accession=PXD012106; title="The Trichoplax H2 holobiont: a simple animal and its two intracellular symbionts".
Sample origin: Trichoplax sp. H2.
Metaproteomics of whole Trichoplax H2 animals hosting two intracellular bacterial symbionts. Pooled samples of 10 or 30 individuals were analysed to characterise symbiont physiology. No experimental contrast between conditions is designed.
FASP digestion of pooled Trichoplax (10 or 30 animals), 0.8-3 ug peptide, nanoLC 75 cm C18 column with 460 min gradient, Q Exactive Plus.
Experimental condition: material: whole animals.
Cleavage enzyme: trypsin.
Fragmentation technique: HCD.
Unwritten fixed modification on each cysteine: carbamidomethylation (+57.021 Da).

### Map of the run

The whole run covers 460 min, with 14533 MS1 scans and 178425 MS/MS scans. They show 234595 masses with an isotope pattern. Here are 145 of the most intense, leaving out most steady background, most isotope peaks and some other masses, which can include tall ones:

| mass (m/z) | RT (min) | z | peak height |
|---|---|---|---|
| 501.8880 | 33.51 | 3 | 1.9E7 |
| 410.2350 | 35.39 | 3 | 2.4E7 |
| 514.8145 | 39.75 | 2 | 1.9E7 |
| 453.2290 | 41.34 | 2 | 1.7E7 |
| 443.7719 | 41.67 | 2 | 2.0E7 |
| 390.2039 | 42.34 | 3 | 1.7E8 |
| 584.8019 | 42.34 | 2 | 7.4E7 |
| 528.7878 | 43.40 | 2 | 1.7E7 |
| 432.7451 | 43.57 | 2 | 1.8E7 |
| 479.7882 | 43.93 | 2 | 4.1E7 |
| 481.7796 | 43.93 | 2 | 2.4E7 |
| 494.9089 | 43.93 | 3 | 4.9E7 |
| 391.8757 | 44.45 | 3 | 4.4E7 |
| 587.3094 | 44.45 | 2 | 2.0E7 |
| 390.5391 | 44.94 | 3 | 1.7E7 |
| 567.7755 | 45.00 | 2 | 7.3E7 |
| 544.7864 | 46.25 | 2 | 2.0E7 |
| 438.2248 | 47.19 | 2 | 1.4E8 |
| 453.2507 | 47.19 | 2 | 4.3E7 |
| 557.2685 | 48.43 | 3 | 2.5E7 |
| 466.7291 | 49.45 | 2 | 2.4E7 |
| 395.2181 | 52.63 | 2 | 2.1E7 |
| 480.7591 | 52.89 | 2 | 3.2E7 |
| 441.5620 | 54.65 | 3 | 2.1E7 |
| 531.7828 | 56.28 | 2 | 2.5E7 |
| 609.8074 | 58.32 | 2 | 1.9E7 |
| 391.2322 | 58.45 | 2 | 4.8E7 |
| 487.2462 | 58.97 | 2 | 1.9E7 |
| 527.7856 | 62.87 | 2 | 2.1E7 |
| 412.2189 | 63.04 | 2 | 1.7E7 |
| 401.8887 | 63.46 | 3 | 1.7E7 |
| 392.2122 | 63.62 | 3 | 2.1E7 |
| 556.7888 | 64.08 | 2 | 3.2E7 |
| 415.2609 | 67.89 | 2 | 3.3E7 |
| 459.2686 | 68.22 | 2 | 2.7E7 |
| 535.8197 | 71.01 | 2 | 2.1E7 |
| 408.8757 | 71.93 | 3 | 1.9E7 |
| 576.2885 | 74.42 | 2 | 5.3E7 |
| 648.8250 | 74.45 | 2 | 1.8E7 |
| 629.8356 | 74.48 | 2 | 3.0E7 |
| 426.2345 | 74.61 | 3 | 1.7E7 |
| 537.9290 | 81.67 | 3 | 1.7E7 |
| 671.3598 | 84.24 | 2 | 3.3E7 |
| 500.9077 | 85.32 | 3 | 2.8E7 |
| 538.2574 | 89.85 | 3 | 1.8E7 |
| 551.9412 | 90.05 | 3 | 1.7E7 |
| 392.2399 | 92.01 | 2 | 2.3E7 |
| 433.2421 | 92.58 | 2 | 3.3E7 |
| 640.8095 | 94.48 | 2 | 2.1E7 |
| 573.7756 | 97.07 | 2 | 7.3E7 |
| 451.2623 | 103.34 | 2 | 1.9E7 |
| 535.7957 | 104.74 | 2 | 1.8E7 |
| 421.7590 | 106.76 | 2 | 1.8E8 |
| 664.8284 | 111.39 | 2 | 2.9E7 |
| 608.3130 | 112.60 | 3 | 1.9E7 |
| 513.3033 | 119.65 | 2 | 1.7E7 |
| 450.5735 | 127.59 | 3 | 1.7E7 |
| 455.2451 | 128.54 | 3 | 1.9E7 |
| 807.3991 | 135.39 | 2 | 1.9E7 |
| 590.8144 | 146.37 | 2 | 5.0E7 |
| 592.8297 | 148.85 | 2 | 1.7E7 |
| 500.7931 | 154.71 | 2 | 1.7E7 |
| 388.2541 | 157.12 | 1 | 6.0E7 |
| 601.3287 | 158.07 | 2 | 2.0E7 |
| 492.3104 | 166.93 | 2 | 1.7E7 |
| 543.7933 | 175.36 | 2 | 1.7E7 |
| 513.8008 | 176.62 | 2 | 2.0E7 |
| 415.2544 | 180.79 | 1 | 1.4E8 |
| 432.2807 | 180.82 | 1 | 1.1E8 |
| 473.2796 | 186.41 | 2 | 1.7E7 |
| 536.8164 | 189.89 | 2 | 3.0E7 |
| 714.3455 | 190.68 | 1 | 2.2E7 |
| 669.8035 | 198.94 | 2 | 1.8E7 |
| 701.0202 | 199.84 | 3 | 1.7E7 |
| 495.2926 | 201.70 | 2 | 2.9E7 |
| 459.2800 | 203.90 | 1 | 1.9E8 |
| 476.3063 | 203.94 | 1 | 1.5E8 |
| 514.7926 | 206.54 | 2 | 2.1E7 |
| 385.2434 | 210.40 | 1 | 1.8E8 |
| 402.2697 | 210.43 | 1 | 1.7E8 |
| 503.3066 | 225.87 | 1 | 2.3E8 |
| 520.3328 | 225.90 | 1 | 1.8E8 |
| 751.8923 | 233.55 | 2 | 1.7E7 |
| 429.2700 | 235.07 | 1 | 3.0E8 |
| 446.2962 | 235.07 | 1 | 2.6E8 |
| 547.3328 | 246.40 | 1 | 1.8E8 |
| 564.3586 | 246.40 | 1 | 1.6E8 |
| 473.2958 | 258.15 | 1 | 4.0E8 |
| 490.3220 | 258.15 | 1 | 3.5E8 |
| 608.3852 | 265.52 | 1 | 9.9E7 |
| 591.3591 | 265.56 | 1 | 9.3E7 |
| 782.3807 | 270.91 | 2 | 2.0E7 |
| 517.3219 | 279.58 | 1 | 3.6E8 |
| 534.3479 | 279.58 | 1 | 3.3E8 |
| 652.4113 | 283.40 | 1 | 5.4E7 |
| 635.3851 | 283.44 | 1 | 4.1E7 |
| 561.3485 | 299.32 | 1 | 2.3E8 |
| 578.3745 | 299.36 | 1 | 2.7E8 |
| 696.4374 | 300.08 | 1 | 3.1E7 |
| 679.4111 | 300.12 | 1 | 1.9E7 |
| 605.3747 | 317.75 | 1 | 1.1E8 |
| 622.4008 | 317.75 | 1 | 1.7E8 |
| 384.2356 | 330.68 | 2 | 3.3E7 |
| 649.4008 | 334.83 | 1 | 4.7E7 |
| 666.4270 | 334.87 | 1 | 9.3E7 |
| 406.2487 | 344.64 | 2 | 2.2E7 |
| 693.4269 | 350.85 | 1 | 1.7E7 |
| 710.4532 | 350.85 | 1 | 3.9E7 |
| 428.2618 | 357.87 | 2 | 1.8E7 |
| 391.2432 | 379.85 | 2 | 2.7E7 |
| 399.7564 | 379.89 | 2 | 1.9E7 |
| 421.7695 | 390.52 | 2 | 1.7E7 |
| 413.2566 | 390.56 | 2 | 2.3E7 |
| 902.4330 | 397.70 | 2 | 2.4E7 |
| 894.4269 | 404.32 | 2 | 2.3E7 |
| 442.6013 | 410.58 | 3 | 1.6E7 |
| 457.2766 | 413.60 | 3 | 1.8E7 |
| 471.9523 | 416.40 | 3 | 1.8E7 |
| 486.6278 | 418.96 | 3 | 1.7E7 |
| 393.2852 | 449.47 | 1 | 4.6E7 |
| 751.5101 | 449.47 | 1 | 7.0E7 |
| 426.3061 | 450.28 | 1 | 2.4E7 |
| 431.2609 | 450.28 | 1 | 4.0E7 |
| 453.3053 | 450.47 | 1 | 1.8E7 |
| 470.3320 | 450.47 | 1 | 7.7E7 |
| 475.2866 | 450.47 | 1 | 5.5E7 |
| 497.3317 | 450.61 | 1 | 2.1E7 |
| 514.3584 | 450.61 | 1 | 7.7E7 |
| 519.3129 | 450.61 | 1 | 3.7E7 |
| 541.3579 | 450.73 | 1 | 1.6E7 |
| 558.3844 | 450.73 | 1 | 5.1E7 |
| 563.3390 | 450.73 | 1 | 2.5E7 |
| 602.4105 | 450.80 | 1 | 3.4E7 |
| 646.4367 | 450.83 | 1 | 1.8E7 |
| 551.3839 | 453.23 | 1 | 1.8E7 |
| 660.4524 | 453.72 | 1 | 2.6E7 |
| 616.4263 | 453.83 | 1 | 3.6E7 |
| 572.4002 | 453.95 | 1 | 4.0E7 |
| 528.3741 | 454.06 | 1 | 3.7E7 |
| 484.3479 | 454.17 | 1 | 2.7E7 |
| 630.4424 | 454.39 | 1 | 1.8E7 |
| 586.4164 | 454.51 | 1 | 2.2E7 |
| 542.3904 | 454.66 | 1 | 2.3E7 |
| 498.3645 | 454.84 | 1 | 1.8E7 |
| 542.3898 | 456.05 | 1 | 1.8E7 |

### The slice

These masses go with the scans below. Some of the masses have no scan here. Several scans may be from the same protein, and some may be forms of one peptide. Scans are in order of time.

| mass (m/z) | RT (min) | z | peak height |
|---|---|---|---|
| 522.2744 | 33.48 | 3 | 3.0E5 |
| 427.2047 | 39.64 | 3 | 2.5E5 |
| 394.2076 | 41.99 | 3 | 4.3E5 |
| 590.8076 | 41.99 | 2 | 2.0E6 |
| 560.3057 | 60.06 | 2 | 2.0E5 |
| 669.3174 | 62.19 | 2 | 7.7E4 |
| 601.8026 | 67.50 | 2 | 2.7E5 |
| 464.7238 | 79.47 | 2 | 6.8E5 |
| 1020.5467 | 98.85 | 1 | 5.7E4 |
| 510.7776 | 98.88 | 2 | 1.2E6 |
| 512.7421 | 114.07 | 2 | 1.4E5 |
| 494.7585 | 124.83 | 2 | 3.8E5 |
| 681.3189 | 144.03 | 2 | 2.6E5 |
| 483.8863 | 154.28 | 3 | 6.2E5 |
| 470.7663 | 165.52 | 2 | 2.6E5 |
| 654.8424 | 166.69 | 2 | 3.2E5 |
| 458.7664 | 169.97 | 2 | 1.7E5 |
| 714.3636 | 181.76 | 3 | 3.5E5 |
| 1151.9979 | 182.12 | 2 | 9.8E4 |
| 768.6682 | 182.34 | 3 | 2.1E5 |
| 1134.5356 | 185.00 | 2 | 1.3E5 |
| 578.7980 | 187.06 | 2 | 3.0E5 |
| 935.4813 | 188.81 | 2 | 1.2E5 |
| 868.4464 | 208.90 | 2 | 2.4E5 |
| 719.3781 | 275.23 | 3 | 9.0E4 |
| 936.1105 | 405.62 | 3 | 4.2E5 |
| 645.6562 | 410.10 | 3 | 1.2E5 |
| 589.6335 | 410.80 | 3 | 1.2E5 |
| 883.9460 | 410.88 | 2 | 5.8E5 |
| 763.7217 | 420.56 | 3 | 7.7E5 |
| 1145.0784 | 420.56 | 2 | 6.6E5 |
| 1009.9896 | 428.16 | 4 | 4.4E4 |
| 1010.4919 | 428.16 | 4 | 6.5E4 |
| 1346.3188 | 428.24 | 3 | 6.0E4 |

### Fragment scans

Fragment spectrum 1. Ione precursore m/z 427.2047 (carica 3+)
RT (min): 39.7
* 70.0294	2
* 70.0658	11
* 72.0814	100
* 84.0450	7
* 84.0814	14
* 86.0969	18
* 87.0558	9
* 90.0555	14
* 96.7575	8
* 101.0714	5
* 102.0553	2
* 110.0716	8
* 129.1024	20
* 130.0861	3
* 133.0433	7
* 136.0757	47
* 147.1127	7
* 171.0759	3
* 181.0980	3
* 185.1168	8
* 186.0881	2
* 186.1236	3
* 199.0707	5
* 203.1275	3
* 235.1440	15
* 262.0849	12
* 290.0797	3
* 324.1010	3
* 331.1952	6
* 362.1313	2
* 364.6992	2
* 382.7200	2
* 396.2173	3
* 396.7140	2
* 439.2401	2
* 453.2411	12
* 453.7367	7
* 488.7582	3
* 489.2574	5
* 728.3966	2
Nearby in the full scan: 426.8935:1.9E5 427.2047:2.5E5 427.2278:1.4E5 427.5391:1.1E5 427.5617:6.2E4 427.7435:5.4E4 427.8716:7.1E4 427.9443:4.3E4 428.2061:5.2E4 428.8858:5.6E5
Identified fragments: 147.1127 is y1, 331.1952 is y3, 728.3966 is y7, 364.6992 is y7^2+, 129.1024 is y1-H2O, 130.0861 is y1-NH3, 235.1440 is a2, 186.1236 is int(GK), 262.0849 is int(CE-CO), 290.0797 is int(CE), 324.1010 is int(YC), 70.0658 is P immonium, 72.0814 is V immonium, 84.0450 is E-H2O immonium, 84.0814 is K-NH3 immonium, 102.0553 is E immonium, 133.0433 is C(cam) immonium, 136.0757 is Y immonium
Assignment: VYCEPDGKPSK [strong]

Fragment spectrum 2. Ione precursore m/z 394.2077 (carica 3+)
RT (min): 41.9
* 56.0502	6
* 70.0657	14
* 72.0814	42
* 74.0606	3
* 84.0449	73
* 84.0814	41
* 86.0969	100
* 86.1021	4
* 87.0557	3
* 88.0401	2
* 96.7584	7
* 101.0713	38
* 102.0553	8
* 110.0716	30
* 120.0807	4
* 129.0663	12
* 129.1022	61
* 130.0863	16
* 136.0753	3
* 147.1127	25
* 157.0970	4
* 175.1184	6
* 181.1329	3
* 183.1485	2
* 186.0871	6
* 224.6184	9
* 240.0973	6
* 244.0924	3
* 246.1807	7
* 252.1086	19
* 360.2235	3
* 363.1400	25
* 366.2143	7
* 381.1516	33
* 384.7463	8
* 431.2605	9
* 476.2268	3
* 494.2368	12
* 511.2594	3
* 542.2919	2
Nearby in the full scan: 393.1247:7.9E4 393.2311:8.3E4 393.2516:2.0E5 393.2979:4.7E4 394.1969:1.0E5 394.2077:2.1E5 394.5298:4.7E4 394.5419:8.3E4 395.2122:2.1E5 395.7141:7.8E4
Identified fragments: 147.1127 is y1, 74.0606 is y1^2+, 246.1807 is y2, 360.2235 is y3, 431.2605 is y4, 252.1086 is b2, 381.1516 is b3, 494.2368 is b4, 129.1022 is y1-H2O, 130.0863 is y1-NH3, 542.2919 is y5-NH3, 363.1400 is b3-H2O, 476.2268 is b4-H2O, 186.0871 is int(AN), 244.0924 is int(NE), 72.0814 is V immonium, 84.0449 is E-H2O immonium, 84.0814 is K-NH3 immonium, 86.0969 is L/I immonium, 87.0557 is N immonium, 101.0713 is Q immonium, 102.0553 is E immonium, 110.0716 is H immonium
Assignment: HNELQQANVK [very strong]

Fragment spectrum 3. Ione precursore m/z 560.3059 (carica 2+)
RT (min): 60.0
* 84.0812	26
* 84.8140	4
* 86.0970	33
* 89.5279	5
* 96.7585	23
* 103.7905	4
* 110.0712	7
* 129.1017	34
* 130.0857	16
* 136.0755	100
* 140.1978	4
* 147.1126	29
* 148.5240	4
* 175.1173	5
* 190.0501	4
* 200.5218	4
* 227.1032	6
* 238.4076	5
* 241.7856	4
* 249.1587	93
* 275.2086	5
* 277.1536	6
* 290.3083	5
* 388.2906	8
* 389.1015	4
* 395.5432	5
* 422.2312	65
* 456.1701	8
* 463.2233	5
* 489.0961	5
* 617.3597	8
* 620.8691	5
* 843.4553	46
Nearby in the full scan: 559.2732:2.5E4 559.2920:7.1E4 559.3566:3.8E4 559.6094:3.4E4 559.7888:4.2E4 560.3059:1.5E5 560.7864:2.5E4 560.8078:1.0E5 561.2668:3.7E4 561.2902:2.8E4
Identified fragments: 147.1126 is y1, 275.2086 is y2, 388.2906 is y3, 617.3597 is y5, 843.4553 is y7, 422.2312 is y7^2+, 277.1536 is b2, 129.1017 is y1-H2O, 130.0857 is y1-NH3, 249.1587 is a2, 227.1032 is int(PE), 456.1701 is int(PEND), 84.0812 is K-NH3 immonium, 86.0970 is L/I immonium, 136.0755 is Y immonium
Assignment: YLPENDLKK [very strong]

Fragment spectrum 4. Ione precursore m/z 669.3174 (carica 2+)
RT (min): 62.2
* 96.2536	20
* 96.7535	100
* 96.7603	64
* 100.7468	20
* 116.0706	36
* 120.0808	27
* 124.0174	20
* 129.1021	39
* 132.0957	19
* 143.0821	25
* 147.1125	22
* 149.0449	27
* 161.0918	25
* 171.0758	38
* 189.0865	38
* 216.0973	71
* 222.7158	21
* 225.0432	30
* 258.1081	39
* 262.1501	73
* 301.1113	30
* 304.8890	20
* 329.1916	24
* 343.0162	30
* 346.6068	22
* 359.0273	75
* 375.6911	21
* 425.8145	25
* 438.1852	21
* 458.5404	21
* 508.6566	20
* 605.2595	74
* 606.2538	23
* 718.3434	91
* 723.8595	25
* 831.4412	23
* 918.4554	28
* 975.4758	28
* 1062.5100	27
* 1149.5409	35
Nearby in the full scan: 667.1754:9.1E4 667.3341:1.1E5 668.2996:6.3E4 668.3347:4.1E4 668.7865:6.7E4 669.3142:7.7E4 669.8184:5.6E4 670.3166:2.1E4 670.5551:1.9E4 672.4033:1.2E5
Identified fragments: 262.1501 is y2, 605.2595 is y5, 718.3434 is y6, 918.4554 is y8, 975.4758 is y9, 1062.5100 is y10, 1149.5409 is y11, 189.0865 is b2, 171.0758 is b2-H2O, 258.1081 is b3-H2O, 161.0918 is a2
Assignment: STSSGSILNNDSR [very strong]

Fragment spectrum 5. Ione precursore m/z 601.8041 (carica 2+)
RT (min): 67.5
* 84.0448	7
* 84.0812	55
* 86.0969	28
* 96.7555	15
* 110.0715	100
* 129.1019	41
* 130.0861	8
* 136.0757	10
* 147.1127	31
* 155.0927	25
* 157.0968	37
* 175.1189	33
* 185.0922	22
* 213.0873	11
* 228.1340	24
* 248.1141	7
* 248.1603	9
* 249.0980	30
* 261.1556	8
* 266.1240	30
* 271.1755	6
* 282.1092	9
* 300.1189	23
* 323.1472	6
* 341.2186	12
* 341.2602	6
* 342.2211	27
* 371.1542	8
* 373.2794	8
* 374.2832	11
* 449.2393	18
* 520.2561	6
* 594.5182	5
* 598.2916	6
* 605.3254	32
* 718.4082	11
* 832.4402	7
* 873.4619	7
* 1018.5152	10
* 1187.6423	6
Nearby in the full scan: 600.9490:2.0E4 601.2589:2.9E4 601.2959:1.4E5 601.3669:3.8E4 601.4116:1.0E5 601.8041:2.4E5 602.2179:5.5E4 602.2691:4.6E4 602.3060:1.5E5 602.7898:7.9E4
Identified fragments: 147.1127 is y1, 248.1603 is y2, 449.2393 is y4, 605.3254 is y6, 718.4082 is y7, 1018.5152 is y10, 185.0922 is b2, 300.1189 is b3, 371.1542 is b4, 129.1019 is y1-H2O, 130.0861 is y1-NH3, 282.1092 is b3-H2O, 157.0968 is a2, 84.0812 is K-NH3 immonium, 86.0969 is L/I immonium
Assignment: SPDANLGVSNTK [very strong]

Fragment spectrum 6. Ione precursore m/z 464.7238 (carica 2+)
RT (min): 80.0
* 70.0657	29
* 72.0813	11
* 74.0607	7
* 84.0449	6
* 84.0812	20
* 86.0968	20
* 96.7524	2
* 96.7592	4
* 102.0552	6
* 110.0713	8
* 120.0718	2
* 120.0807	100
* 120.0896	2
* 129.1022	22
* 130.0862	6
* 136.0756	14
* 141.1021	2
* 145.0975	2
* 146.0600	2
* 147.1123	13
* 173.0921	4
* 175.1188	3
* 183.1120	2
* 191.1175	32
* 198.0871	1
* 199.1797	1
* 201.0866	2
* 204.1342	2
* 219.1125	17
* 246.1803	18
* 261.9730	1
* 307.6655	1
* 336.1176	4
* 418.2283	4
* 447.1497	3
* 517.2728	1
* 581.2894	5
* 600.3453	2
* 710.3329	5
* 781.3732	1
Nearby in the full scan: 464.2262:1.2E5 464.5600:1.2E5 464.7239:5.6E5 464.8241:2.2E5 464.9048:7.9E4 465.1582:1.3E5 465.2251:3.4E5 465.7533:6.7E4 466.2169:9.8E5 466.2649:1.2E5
Identified fragments: 147.1123 is y1, 246.1803 is y2, 418.2283 is y4, 581.2894 is y5, 710.3329 is y6, 781.3732 is y7, 219.1125 is b2, 129.1022 is y1-H2O, 130.0862 is y1-NH3, 191.1175 is a2, 173.0921 is int(AE-CO), 201.0866 is int(AE), 336.1176 is int(YGD), 72.0813 is V immonium, 84.0449 is E-H2O immonium, 84.0812 is K-NH3 immonium, 102.0552 is E immonium, 120.0807 is F immonium, 136.0756 is Y immonium
Assignment: FAEYGDVK [very strong]

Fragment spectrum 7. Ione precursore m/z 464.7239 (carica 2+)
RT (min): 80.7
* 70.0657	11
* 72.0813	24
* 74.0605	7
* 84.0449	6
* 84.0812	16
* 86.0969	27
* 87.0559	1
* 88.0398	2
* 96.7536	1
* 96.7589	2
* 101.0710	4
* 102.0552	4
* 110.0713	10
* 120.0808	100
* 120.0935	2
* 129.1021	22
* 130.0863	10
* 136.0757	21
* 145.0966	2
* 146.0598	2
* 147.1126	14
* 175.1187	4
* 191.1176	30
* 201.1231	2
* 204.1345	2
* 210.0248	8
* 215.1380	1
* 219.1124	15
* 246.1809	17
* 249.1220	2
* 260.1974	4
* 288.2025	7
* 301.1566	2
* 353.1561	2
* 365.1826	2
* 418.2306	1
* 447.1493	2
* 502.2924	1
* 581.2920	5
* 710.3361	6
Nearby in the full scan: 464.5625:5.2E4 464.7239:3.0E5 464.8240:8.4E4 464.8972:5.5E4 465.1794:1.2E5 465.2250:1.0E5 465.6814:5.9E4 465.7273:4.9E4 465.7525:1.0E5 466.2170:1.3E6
Same precursor as scan 6. The peaks in common include that scan's b2, y1, y2, y4, y5 and y6.
Identified fragments: 147.1126 is y1, 246.1809 is y2, 418.2306 is y4, 581.2920 is y5, 710.3361 is y6, 219.1124 is b2, 129.1021 is y1-H2O, 130.0863 is y1-NH3, 191.1176 is a2, 72.0813 is V immonium, 84.0449 is E-H2O immonium, 84.0812 is K-NH3 immonium, 88.0398 is D immonium, 102.0552 is E immonium, 120.0808 is F immonium, 136.0757 is Y immonium
Assignment: FAEYGDVK [very strong]

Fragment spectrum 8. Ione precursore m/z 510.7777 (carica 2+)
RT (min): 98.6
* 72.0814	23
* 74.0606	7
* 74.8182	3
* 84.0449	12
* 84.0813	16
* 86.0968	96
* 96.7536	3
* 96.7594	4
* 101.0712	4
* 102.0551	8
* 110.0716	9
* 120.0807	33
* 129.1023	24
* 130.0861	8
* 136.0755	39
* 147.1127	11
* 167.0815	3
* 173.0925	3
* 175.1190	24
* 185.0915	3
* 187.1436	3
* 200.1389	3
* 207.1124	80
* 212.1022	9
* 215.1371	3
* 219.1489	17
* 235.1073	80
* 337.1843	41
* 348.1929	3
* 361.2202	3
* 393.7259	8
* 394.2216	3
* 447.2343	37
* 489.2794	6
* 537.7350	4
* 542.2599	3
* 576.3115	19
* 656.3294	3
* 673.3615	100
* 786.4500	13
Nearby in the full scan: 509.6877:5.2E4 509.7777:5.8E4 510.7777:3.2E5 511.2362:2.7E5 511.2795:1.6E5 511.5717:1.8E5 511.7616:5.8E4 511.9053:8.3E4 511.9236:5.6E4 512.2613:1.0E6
Identified fragments: 175.1190 is y1, 361.2202 is y3, 489.2794 is y4, 576.3115 is y5, 673.3615 is y6, 337.1843 is y6^2+, 786.4500 is y7, 393.7259 is y7^2+, 235.1073 is b2, 348.1929 is b3, 656.3294 is y6-NH3, 207.1124 is a2, 167.0815 is int(PS-H2O), 185.0915 is int(PS), 72.0814 is V immonium, 84.0449 is Q-NH3 immonium, 86.0968 is L/I immonium, 101.0712 is Q immonium, 136.0755 is Y immonium
Assignment: AYLPSQVSR [very strong]

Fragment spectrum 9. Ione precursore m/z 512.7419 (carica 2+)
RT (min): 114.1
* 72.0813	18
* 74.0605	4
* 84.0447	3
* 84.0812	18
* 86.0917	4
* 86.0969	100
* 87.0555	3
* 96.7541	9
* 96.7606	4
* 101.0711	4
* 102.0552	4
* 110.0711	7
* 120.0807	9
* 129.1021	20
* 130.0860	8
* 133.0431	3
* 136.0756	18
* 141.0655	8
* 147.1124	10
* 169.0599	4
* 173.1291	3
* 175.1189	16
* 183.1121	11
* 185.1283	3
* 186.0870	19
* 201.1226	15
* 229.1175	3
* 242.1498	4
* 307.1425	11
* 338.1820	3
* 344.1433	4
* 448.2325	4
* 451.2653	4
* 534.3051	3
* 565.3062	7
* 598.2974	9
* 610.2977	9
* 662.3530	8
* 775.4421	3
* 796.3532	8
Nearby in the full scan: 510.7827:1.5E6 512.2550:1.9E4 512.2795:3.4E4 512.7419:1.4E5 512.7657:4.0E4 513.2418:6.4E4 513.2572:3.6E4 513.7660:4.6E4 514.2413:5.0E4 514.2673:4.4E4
Identified fragments: 147.1124 is y1, 307.1425 is y2, 610.2977 is y5, 796.3532 is y7, 229.1175 is b2, 344.1433 is b3, 129.1021 is y1-H2O, 130.0860 is y1-NH3, 201.1226 is a2, 72.0813 is V immonium, 84.0812 is K-NH3 immonium, 86.0969 is L/I immonium, 120.0807 is F immonium, 133.0431 is C(cam) immonium
Assignment: LDDAVGFCK [very strong]

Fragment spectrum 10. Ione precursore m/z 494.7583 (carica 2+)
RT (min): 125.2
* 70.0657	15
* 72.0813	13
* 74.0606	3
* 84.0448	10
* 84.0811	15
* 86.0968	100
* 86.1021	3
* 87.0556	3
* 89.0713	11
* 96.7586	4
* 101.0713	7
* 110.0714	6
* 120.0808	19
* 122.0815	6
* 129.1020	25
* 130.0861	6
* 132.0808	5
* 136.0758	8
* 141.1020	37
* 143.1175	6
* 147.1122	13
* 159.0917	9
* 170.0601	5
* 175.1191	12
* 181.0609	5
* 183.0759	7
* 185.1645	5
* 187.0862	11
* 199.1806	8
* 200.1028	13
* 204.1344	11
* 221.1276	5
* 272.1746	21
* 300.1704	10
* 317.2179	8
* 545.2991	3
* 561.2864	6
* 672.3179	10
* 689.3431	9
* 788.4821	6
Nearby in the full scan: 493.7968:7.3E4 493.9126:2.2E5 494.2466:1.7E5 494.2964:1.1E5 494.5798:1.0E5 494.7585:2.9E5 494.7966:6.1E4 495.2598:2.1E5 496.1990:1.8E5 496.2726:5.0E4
Identified fragments: 147.1122 is y1, 204.1344 is y2, 317.2179 is y3, 561.2864 is y5, 689.3431 is y6, 300.1704 is b2, 129.1020 is y1-H2O, 130.0861 is y1-NH3, 672.3179 is y6-NH3, 272.1746 is a2, 84.0448 is E-H2O immonium, 84.0811 is K-NH3 immonium, 86.0968 is L/I immonium, 101.0713 is Q immonium, 159.0917 is W immonium
Assignment: LWQEDLGK [very strong]

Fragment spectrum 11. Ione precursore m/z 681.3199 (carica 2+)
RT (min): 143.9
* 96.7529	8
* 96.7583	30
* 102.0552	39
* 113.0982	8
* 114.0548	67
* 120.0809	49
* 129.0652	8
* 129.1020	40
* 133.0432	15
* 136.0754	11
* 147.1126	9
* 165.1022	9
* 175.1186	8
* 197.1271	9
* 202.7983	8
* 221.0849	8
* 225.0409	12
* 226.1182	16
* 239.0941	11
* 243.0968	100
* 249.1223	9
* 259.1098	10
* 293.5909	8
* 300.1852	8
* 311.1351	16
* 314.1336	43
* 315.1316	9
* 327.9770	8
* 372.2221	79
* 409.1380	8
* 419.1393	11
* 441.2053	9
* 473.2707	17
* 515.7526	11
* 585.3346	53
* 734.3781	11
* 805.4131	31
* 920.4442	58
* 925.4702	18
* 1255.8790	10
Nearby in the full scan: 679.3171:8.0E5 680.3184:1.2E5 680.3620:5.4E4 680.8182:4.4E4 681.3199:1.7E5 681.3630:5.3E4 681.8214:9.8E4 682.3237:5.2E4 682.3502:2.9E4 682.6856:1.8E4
Identified fragments: 147.1126 is y1, 372.2221 is y3, 473.2707 is y4, 734.3781 is y6, 805.4131 is y7, 920.4442 is y8, 114.0548 is b1, 243.0968 is b2, 314.1336 is b3, 129.1020 is y1-H2O, 515.7526 is y9-H2O^2+, 226.1182 is int(PQ), 315.1316 is int(AQD), 441.2053 is int(NTPQ), 102.0552 is E immonium, 120.0809 is F immonium
Assignment: [Acetyl]-AEAQDAFNTPQK [very strong]

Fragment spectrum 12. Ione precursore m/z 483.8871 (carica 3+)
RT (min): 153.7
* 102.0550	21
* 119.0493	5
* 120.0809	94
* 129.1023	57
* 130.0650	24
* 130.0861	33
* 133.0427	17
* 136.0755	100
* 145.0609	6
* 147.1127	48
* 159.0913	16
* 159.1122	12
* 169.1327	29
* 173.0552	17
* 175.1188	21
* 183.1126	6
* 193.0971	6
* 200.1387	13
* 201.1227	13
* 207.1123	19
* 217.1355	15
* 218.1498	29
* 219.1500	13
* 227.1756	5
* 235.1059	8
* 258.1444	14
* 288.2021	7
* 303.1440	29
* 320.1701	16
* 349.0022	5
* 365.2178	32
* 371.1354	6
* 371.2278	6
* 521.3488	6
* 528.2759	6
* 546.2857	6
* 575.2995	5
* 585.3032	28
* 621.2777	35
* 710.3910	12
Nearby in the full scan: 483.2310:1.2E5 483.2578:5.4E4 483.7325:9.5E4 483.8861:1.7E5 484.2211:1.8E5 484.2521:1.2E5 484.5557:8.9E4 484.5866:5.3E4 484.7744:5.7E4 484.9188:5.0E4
Identified fragments: -
Assignment: unidentified

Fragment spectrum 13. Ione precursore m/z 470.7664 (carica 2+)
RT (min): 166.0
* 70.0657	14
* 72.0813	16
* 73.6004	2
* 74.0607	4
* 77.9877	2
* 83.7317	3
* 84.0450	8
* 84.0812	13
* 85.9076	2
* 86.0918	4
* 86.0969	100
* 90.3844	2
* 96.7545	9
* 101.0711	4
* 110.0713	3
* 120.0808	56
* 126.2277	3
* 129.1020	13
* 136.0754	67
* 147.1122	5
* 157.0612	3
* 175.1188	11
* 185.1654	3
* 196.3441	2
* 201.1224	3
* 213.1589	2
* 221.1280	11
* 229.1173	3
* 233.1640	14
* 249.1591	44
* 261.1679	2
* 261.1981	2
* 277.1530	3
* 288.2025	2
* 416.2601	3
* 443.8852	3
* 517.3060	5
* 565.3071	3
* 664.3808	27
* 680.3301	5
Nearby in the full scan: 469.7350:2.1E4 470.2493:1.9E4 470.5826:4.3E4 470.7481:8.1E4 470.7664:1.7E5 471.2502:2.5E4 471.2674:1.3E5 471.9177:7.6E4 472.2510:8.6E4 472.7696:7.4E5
Identified fragments: 175.1188 is y1, 288.2025 is y2, 416.2601 is y3, 517.3060 is y4, 664.3808 is y5, 277.1530 is b2, 249.1591 is a2, 74.0607 is T immonium, 84.0450 is Q-NH3 immonium, 86.0969 is L/I immonium, 101.0711 is Q immonium, 120.0808 is F immonium, 136.0754 is Y immonium
Assignment: LYFTQLR [strong]

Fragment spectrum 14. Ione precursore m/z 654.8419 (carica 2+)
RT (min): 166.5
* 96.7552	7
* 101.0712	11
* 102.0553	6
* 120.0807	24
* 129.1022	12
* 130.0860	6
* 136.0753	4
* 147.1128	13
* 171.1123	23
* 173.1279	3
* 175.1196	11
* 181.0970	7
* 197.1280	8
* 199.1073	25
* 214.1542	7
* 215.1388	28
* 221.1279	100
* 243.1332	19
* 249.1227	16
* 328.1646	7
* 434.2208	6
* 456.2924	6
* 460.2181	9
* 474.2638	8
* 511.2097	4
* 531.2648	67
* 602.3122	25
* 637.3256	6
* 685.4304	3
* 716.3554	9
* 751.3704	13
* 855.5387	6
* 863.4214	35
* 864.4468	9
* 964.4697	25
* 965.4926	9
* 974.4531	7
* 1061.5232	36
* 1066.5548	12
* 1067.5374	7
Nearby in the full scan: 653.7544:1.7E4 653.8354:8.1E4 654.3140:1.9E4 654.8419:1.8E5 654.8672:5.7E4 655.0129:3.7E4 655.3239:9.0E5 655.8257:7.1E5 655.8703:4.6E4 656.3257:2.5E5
Identified fragments: 175.1196 is y1, 474.2638 is y4, 637.3256 is y5, 751.3704 is y6, 864.4468 is y7, 965.4926 is y8, 1066.5548 is y9, 243.1332 is b2, 215.1388 is a2, 102.0553 is E immonium, 136.0753 is Y immonium
Assignment: LETTLNYGLER [very strong]
Probably mixed in: TFPTFNPATGEK [z=2] - 147.1128 is y1, 249.1227 is b2, 434.2208 is y4, 602.3122 is y6, 716.3554 is y7, 863.4214 is y8, 964.4697 is y9, 1061.5232 is y10

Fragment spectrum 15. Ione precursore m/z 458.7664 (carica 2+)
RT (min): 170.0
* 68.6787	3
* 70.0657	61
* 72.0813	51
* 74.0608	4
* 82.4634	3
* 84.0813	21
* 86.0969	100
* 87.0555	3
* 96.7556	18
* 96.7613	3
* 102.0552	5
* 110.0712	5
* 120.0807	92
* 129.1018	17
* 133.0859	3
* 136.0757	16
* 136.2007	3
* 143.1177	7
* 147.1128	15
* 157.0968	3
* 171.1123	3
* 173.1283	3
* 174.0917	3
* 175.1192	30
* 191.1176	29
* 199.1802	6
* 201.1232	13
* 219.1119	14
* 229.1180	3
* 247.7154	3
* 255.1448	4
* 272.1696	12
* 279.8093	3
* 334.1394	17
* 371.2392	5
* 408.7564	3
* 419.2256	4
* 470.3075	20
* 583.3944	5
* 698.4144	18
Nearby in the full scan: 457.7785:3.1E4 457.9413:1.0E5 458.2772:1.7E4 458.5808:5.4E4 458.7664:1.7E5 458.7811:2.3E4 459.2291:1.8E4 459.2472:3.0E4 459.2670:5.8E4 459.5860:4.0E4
Identified fragments: 175.1192 is y1, 272.1696 is y2, 371.2392 is y3, 470.3075 is y4, 583.3944 is y5, 698.4144 is y6, 219.1119 is b2, 334.1394 is b3, 255.1448 is y2-NH3, 191.1176 is a2, 201.1232 is int(DI-CO), 229.1180 is int(DI), 70.0657 is P immonium, 72.0813 is V immonium, 86.0969 is L/I immonium, 120.0807 is F immonium
Assignment: FADIVVPR [very strong]

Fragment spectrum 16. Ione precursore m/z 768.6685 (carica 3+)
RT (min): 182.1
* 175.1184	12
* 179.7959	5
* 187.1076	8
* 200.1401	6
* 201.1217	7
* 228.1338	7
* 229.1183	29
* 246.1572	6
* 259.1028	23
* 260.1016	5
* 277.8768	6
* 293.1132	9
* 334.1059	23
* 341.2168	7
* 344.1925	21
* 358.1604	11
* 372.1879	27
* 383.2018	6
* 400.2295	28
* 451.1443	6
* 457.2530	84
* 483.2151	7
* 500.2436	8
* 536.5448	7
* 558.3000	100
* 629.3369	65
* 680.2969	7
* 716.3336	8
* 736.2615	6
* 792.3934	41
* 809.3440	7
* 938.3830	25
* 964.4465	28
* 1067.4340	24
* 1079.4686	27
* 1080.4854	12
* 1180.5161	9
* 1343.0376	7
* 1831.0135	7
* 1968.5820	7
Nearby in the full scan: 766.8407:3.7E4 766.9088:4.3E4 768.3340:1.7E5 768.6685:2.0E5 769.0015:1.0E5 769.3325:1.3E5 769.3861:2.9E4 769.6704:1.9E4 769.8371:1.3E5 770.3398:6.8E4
Identified fragments: 175.1184 is y1, 400.2295 is y3, 457.2530 is y4, 558.3000 is y5, 629.3369 is y6, 792.3934 is y7, 964.4465 is y9, 1079.4686 is y10, 259.1028 is b3, 372.1879 is b4, 500.2436 is b5, 383.2018 is y3-NH3, 483.2151 is b5-NH3, 344.1925 is a4, 200.1401 is int(NL-CO), 228.1338 is int(NL), 293.1132 is int(YE), 334.1059 is int(SMD), 451.1443 is int(DGDY)
Assignment: GSNLQYESMDVDGDYATGPQR isolated at M+1 [very strong]

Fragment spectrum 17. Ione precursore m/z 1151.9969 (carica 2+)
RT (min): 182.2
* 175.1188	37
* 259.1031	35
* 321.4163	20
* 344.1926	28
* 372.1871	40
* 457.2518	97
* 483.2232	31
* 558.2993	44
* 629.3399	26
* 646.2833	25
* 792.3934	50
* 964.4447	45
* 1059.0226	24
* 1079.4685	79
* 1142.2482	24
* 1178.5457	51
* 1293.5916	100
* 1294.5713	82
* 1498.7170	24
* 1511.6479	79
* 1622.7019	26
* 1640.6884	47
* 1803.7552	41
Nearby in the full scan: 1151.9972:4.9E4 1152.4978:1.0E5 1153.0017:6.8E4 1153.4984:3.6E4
Identified fragments: 175.1188 is y1, 457.2518 is y4, 558.2993 is y5, 629.3399 is y6, 792.3934 is y7, 964.4447 is y9, 1079.4685 is y10, 1178.5457 is y11, 1293.5916 is y12, 1511.6479 is y14, 1640.6884 is y15, 1803.7552 is y16, 259.1031 is b3, 372.1871 is b4, 1622.7019 is y15-H2O, 483.2232 is b5-NH3, 646.2833 is b6-NH3, 344.1926 is a4
Assignment: GSNLQYESMDVDGDYATGPQR [very strong]

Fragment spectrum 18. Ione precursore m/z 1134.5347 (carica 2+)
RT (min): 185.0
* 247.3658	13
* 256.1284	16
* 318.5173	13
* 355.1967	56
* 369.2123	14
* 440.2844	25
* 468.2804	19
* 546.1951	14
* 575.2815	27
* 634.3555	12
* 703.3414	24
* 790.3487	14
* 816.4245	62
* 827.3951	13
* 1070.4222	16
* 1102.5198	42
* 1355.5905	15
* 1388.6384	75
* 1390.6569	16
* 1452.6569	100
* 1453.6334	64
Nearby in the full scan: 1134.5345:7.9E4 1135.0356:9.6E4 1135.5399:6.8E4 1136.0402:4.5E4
Identified fragments: -
Assignment: no reliable match

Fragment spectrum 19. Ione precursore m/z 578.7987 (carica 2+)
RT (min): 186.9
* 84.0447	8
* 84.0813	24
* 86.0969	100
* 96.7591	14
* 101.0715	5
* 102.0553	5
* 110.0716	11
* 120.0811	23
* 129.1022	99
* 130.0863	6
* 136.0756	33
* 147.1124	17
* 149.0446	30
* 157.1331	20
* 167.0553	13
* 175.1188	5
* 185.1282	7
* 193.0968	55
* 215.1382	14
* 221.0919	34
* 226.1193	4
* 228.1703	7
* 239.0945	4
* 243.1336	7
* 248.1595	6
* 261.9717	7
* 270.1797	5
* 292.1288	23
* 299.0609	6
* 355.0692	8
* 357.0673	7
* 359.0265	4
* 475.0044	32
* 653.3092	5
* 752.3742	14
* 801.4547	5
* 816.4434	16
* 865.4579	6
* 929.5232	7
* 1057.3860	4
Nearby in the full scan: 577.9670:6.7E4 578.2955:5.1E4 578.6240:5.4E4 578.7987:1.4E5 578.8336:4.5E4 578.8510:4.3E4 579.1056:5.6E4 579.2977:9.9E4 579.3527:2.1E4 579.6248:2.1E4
Identified fragments: 147.1124 is y1, 248.1595 is y2, 653.3092 is y5, 752.3742 is y6, 865.4579 is y7, 221.0919 is b2, 292.1288 is b3, 129.1022 is y1-H2O, 130.0863 is y1-NH3, 193.0968 is a2, 157.1331 is int(AL-CO), 185.1282 is int(AL), 84.0447 is E-H2O immonium, 84.0813 is K-NH3 immonium, 86.0969 is L/I immonium, 102.0553 is E immonium, 120.0811 is F immonium, 136.0756 is Y immonium
Assignment: GYALVEFETK [very strong]

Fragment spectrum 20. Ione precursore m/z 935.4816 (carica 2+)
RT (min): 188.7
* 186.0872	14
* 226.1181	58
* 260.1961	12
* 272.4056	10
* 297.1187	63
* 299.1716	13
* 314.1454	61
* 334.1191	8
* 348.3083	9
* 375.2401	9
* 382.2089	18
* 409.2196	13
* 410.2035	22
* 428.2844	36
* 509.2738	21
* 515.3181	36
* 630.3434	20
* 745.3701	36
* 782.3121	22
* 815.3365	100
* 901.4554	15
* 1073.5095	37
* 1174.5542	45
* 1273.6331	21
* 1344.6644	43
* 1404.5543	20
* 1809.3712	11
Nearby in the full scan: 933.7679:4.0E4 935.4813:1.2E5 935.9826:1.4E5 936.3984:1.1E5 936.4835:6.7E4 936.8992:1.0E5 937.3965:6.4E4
Identified fragments: -
Assignment: no confident match

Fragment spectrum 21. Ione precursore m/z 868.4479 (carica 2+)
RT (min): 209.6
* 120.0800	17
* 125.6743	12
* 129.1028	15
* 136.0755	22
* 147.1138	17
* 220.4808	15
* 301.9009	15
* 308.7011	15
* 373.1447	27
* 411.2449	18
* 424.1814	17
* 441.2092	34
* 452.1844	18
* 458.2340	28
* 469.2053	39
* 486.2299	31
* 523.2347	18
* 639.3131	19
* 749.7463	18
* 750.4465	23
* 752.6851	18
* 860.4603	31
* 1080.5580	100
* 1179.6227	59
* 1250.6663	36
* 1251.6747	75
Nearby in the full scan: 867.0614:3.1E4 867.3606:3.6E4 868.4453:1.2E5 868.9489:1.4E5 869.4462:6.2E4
Identified fragments: 147.1138 is y1, 860.4603 is y8, 1080.5580 is y10, 1179.6227 is y11, 1250.6663 is y12, 373.1447 is b4, 486.2299 is b5, 129.1028 is y1-H2O, 469.2053 is b5-NH3, 639.3131 is b7-NH3, 458.2340 is a5, 136.0755 is Y immonium
Assignment: GSNNIAVGYDEGSILVK [strong]

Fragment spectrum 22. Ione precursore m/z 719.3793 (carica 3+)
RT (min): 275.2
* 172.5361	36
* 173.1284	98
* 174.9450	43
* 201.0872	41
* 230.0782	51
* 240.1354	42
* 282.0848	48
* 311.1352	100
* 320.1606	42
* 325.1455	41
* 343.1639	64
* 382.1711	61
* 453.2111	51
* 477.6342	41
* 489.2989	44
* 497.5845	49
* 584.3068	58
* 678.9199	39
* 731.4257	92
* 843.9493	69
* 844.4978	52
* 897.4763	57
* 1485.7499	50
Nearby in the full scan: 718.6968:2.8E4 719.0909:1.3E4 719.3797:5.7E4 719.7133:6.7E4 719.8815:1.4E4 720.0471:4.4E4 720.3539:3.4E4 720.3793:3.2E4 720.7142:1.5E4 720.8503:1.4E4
Identified fragments: 489.2989 is y4, 731.4257 is y6, 844.4978 is y7, 201.0872 is b2, 584.3068 is b6, 311.1352 is b3-H2O, 382.1711 is b4-H2O, 453.2111 is b5-H2O
Assignment: EAQAAIDNLNGTNLLEQTIK [strong]

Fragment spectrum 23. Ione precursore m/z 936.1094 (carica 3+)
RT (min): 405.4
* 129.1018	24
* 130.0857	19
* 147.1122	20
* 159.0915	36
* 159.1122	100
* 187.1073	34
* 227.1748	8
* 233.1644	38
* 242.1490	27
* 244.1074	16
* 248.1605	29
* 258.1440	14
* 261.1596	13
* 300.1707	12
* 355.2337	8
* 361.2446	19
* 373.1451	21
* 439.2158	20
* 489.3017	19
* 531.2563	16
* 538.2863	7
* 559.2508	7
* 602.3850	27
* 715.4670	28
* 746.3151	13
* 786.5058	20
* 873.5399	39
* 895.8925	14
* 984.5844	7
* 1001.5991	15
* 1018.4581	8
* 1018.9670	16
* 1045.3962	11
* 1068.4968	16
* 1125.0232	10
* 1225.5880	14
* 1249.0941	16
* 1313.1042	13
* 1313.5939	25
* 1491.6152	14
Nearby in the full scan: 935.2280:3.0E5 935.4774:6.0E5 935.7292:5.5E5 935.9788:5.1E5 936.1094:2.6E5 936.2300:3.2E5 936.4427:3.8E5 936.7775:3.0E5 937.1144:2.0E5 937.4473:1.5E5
Identified fragments: 147.1122 is y1, 439.2158 is y3, 538.2863 is y4, 1491.6152 is y12, 746.3151 is y12^2+, 1018.4581 is y17^2+, 187.1073 is b2, 559.2508 is b5, 129.1018 is y1-H2O, 130.0857 is y1-NH3, 258.1440 is y2-H2O, 1068.4968 is b19-H2O^2+, 159.1122 is a2, 531.2563 is a5, 159.0915 is W immonium, 1018.9670 is y17^2+ M+1
Assignment: SVEGWIVFVANIHEEAQEDDVYEK [strong]
Probably mixed in: IFQNIGVHDAEILELDERDDGDEIQSALLQLTK [z=4] - 248.1605 is y2, 261.1596 is b2, 361.2446 is y3, 489.3017 is y4, 602.3850 is y5, 715.4670 is y6, 786.5058 is y7, 873.5399 is y8, 1001.5991 is y9

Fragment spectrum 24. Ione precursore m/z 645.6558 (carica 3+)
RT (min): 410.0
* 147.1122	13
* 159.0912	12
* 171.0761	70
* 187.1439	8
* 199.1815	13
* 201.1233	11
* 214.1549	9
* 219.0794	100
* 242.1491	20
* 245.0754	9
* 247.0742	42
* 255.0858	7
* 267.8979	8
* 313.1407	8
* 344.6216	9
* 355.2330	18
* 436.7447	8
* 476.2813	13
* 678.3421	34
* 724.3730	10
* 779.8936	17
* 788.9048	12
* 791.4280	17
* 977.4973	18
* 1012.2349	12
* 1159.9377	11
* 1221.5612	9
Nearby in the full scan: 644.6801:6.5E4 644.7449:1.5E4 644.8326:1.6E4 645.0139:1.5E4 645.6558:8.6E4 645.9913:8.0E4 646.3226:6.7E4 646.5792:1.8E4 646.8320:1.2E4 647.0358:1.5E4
Identified fragments: 147.1122 is y1, 476.2813 is y4, 678.3421 is y6, 791.4280 is y7, 977.4973 is y8, 1221.5612 is y10, 724.3730 is y12^2+, 247.0742 is b2, 779.8936 is y13-NH3^2+, 219.0794 is a2, 201.1233 is int(LS), 214.1549 is int(IQ-CO), 242.1491 is int(IQ), 245.0754 is int(DE), 355.2330 is int(IQL), 159.0912 is W immonium
Assignment: DMIQLIDEWLSDNSKK [very strong]

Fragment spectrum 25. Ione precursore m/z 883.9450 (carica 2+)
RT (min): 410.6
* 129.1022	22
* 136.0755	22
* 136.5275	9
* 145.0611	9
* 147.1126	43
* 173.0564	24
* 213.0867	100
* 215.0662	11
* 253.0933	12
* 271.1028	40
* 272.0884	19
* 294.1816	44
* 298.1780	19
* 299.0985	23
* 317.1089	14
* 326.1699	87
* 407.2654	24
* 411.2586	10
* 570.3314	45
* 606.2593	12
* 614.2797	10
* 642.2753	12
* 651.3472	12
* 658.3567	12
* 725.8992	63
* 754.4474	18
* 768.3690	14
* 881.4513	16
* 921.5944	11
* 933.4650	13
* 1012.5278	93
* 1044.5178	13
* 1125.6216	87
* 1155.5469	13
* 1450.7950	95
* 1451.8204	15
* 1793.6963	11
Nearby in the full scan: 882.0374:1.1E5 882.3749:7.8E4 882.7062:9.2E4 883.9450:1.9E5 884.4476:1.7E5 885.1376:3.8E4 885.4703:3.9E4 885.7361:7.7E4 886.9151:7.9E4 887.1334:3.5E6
Identified fragments: 147.1126 is y1, 294.1816 is y2, 407.2654 is y3, 570.3314 is y4, 754.4474 is y6, 1012.5278 is y8, 1125.6216 is y9, 1450.7950 is y12, 725.8992 is y12^2+, 173.0564 is b2, 317.1089 is b4, 642.2753 is b7, 129.1022 is y1-H2O, 299.0985 is b4-H2O, 145.0611 is a2, 614.2797 is a7, 213.0867 is int(PD), 326.1699 is int(PDI), 136.0755 is Y immonium
Assignment: GDGSPDIIEEALYLFK [very strong]

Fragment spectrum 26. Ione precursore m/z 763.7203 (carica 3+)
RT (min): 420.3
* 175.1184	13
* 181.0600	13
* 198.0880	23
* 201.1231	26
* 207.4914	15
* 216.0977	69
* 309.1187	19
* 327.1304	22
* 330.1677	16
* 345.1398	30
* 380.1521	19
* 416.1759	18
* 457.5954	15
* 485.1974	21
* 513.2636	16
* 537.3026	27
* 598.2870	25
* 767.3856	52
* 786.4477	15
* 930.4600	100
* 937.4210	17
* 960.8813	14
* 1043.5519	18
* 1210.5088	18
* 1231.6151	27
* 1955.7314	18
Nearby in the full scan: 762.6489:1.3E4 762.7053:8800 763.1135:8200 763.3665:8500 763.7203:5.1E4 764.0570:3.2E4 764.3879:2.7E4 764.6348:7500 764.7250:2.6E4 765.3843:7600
Identified fragments: 537.3026 is y4, 767.3856 is y6, 930.4600 is y7, 1043.5519 is y8, 1231.6151 is y10, 345.1398 is b3, 416.1759 is b4, 513.2636 is y8-H2O^2+, 327.1304 is b3-H2O, 485.1974 is b5-H2O, 598.2870 is b6-H2O, 198.0880 is int(SQ-H2O), 201.1231 is int(SL), 216.0977 is int(SQ), 330.1677 is int(LSE)
Assignment: [Acetyl]-SSQASLSEILSTLYTEYNLK [strong]

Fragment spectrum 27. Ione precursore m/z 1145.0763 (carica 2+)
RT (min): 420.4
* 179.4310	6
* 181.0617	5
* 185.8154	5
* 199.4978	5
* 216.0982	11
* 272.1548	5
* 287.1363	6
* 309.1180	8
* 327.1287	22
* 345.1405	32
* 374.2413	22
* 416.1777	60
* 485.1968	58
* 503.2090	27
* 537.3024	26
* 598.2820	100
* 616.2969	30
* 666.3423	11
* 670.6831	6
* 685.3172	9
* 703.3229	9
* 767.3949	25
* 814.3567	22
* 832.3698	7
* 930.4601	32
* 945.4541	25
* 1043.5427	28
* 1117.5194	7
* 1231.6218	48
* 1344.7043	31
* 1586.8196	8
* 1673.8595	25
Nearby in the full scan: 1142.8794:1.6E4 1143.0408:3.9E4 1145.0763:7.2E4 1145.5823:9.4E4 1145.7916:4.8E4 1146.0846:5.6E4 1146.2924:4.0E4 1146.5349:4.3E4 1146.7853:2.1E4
Same neutral mass as scan 26, in a different charge state and at about the same time. Recurring here: that scan's b3, b4, y4, y6, y7, y8 and y10.
Identified fragments: 374.2413 is y3, 537.3024 is y4, 666.3423 is y5, 767.3949 is y6, 930.4601 is y7, 1043.5427 is y8, 1231.6218 is y10, 1344.7043 is y11, 1586.8196 is y13, 1673.8595 is y14, 345.1405 is b3, 416.1777 is b4, 503.2090 is b5, 616.2969 is b6, 703.3229 is b7, 832.3698 is b8, 945.4541 is b9, 327.1287 is b3-H2O, 485.1968 is b5-H2O, 598.2820 is b6-H2O, 685.3172 is b7-H2O, 814.3567 is b8-H2O, 216.0982 is int(SQ), 287.1363 is int(SQA)
Assignment: [Acetyl]-SSQASLSEILSTLYTEYNLK [very strong]

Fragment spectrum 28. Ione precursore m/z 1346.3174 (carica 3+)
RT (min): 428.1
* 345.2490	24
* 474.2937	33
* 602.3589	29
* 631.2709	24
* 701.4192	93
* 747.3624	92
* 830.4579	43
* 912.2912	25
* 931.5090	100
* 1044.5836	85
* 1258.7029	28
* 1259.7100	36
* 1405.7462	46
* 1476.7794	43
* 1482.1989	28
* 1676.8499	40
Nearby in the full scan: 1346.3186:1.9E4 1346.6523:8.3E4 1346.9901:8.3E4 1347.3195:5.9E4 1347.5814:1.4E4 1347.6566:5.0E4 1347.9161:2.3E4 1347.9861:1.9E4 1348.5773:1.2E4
Identified fragments: 345.2490 is y3, 474.2937 is y4, 602.3589 is y5, 701.4192 is y6, 830.4579 is y7, 931.5090 is y8, 1044.5836 is y9, 1258.7029 is y11, 1405.7462 is y12, 1476.7794 is y13, 1676.8499 is y15, 747.3624 is b6, 631.2709 is b5-NH3, 1259.7100 is y11 M+1
Assignment: YNQEIVVQTPENDESVTEDGIEAAFDVLTEVQEVVK [strong]

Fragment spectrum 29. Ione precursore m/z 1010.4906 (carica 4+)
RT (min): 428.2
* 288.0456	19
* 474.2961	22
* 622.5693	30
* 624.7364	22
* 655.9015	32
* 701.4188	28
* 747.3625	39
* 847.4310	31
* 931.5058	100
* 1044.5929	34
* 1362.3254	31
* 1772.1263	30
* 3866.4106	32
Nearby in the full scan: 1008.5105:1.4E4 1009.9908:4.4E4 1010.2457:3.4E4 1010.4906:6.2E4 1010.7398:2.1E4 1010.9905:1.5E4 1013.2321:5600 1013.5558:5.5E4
Identified fragments: 474.2961 is y4, 701.4188 is y6, 931.5058 is y8, 1044.5929 is y9, 747.3625 is b6
Assignment: YNQEIVVQTPENDESVTEDGIEAAFDVLTEVQEVVK isolated at M+2 [weak]

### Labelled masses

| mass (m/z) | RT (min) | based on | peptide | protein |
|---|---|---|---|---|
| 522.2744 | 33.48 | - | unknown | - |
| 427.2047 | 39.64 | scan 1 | VYCEPDGKPSK | Actin-related protein 2/3 complex subunit 3 (B3S4J4) |
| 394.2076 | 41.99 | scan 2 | HNELQQANVK | Beta'-coat protein (B3RZB7) |
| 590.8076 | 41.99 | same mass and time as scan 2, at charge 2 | HNELQQANVK | Beta'-coat protein (B3RZB7) |
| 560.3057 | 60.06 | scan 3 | YLPENDLKK | Serine/threonine-protein phosphatase (B3S627) |
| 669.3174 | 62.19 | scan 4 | STSSGSILNNDSR | Uridine kinase (B3S289) |
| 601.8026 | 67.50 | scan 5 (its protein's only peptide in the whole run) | SPDANLGVSNTK | ATP-dependent (S)-NAD(P)H-hydrate dehydratase (B3RYL7) (rests on one peptide) |
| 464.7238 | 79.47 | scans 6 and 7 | FAEYGDVK | RNA-binding protein 8A (B3RRM4) |
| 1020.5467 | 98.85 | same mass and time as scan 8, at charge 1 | AYLPSQVSR | Beta'-coat protein (B3RZB7) |
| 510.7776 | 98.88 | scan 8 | AYLPSQVSR | Beta'-coat protein (B3RZB7) |
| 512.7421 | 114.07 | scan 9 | LDDAVGFCK | Poly(A)-specific ribonuclease RNA-binding domain-containing protein (B3RMU1) |
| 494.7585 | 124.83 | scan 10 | LWQEDLGK | Beta'-coat protein (B3RZB7) |
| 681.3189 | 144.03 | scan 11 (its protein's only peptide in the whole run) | [Acetyl]-AEAQDAFNTPQK | Uncharacterized protein (B3RSC6) (rests on one peptide) |
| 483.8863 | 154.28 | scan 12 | unknown | - |
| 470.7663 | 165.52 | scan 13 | LYFTQLR | Actin-related protein 2/3 complex subunit 3 (B3S4J4) |
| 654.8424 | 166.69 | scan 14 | LETTLNYGLER | Beta'-coat protein (B3RZB7) |
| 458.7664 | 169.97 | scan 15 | FADIVVPR | Uridine kinase (B3S289) |
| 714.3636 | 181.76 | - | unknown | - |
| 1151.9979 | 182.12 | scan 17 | GSNLQYESMDVDGDYATGPQR | RNA-binding protein 8A (B3RRM4) |
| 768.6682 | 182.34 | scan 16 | GSNLQYESMDVDGDYATGPQR isolated at M+1 | RNA-binding protein 8A (B3RRM4) |
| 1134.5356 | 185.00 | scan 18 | unknown | - |
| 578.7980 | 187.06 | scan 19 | GYALVEFETK | RNA-binding protein 8A (B3RRM4) |
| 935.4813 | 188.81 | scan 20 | unknown | - |
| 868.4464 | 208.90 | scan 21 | GSNNIAVGYDEGSILVK | Beta'-coat protein (B3RZB7) |
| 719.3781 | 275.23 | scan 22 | EAQAAIDNLNGTNLLEQTIK | RNA-binding protein 8A (B3RRM4) |
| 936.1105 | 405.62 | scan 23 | SVEGWIVFVANIHEEAQEDDVYEK | RNA-binding protein 8A (B3RRM4) |
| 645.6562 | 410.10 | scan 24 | DMIQLIDEWLSDNSKK | Poly(A)-specific ribonuclease RNA-binding domain-containing protein (B3RMU1) |
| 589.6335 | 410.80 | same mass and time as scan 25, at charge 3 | GDGSPDIIEEALYLFK | Actin-related protein 2/3 complex subunit 3 (B3S4J4) |
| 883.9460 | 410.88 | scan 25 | GDGSPDIIEEALYLFK | Actin-related protein 2/3 complex subunit 3 (B3S4J4) |
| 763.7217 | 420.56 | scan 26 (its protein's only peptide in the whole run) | [Acetyl]-SSQASLSEILSTLYTEYNLK | Dolichyl-diphosphooligosaccharide--protein glycosyltransferase subunit DAD1 (B3RVY9) (rests on one peptide) |
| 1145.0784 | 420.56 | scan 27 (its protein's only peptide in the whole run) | [Acetyl]-SSQASLSEILSTLYTEYNLK | Dolichyl-diphosphooligosaccharide--protein glycosyltransferase subunit DAD1 (B3RVY9) (rests on one peptide) |
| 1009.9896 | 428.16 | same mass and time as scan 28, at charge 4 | YNQEIVVQTPENDESVTEDGIEAAFDVLTEVQEVVK | Beta'-coat protein (B3RZB7) |
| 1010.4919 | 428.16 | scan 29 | YNQEIVVQTPENDESVTEDGIEAAFDVLTEVQEVVK isolated at M+2 (uncertain) | Beta'-coat protein (B3RZB7), if the peptide is right |
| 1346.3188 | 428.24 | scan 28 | YNQEIVVQTPENDESVTEDGIEAAFDVLTEVQEVVK | Beta'-coat protein (B3RZB7) |

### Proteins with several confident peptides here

- Scans 1, 13 and 25: 3 peptides of Actin-related protein 2/3 complex subunit 3 (TRIADDRAFT_28737, B3S4J4, Trichoplax adhaerens). These scans cover residues 32-47, 127-133 and 144-154 of its 172 residues.
- Scans 2, 8, 10, 14, 21 and 28: 6 peptides of Beta'-coat protein (TRIADDRAFT_26362, B3RZB7, Trichoplax adhaerens). These scans cover residues 262-272, 281-297, 318-327, 489-524, 759-767 and 771-778 of its 851 residues. Scan 29 may belong here too.
- Scans 4 and 15: 2 peptides of Uridine kinase (TRIADDRAFT_50478, B3S289, Trichoplax adhaerens). These scans cover residues 4-16 and 223-230 of its 481 residues.
- Scans 6, 7, 16, 17, 19, 22 and 23: 5 peptides of RNA-binding protein 8A (TRIADDRAFT_63736, B3RRM4, Trichoplax adhaerens). These scans cover residues 49-101, 116-125 and 127-146 of its 170 residues.
- Scans 9 and 24: 2 peptides of Poly(A)-specific ribonuclease RNA-binding domain-containing protein (TRIADDRAFT_52927, B3RMU1, Trichoplax adhaerens). These scans cover residues 200-215 and 281-289 of its 511 residues.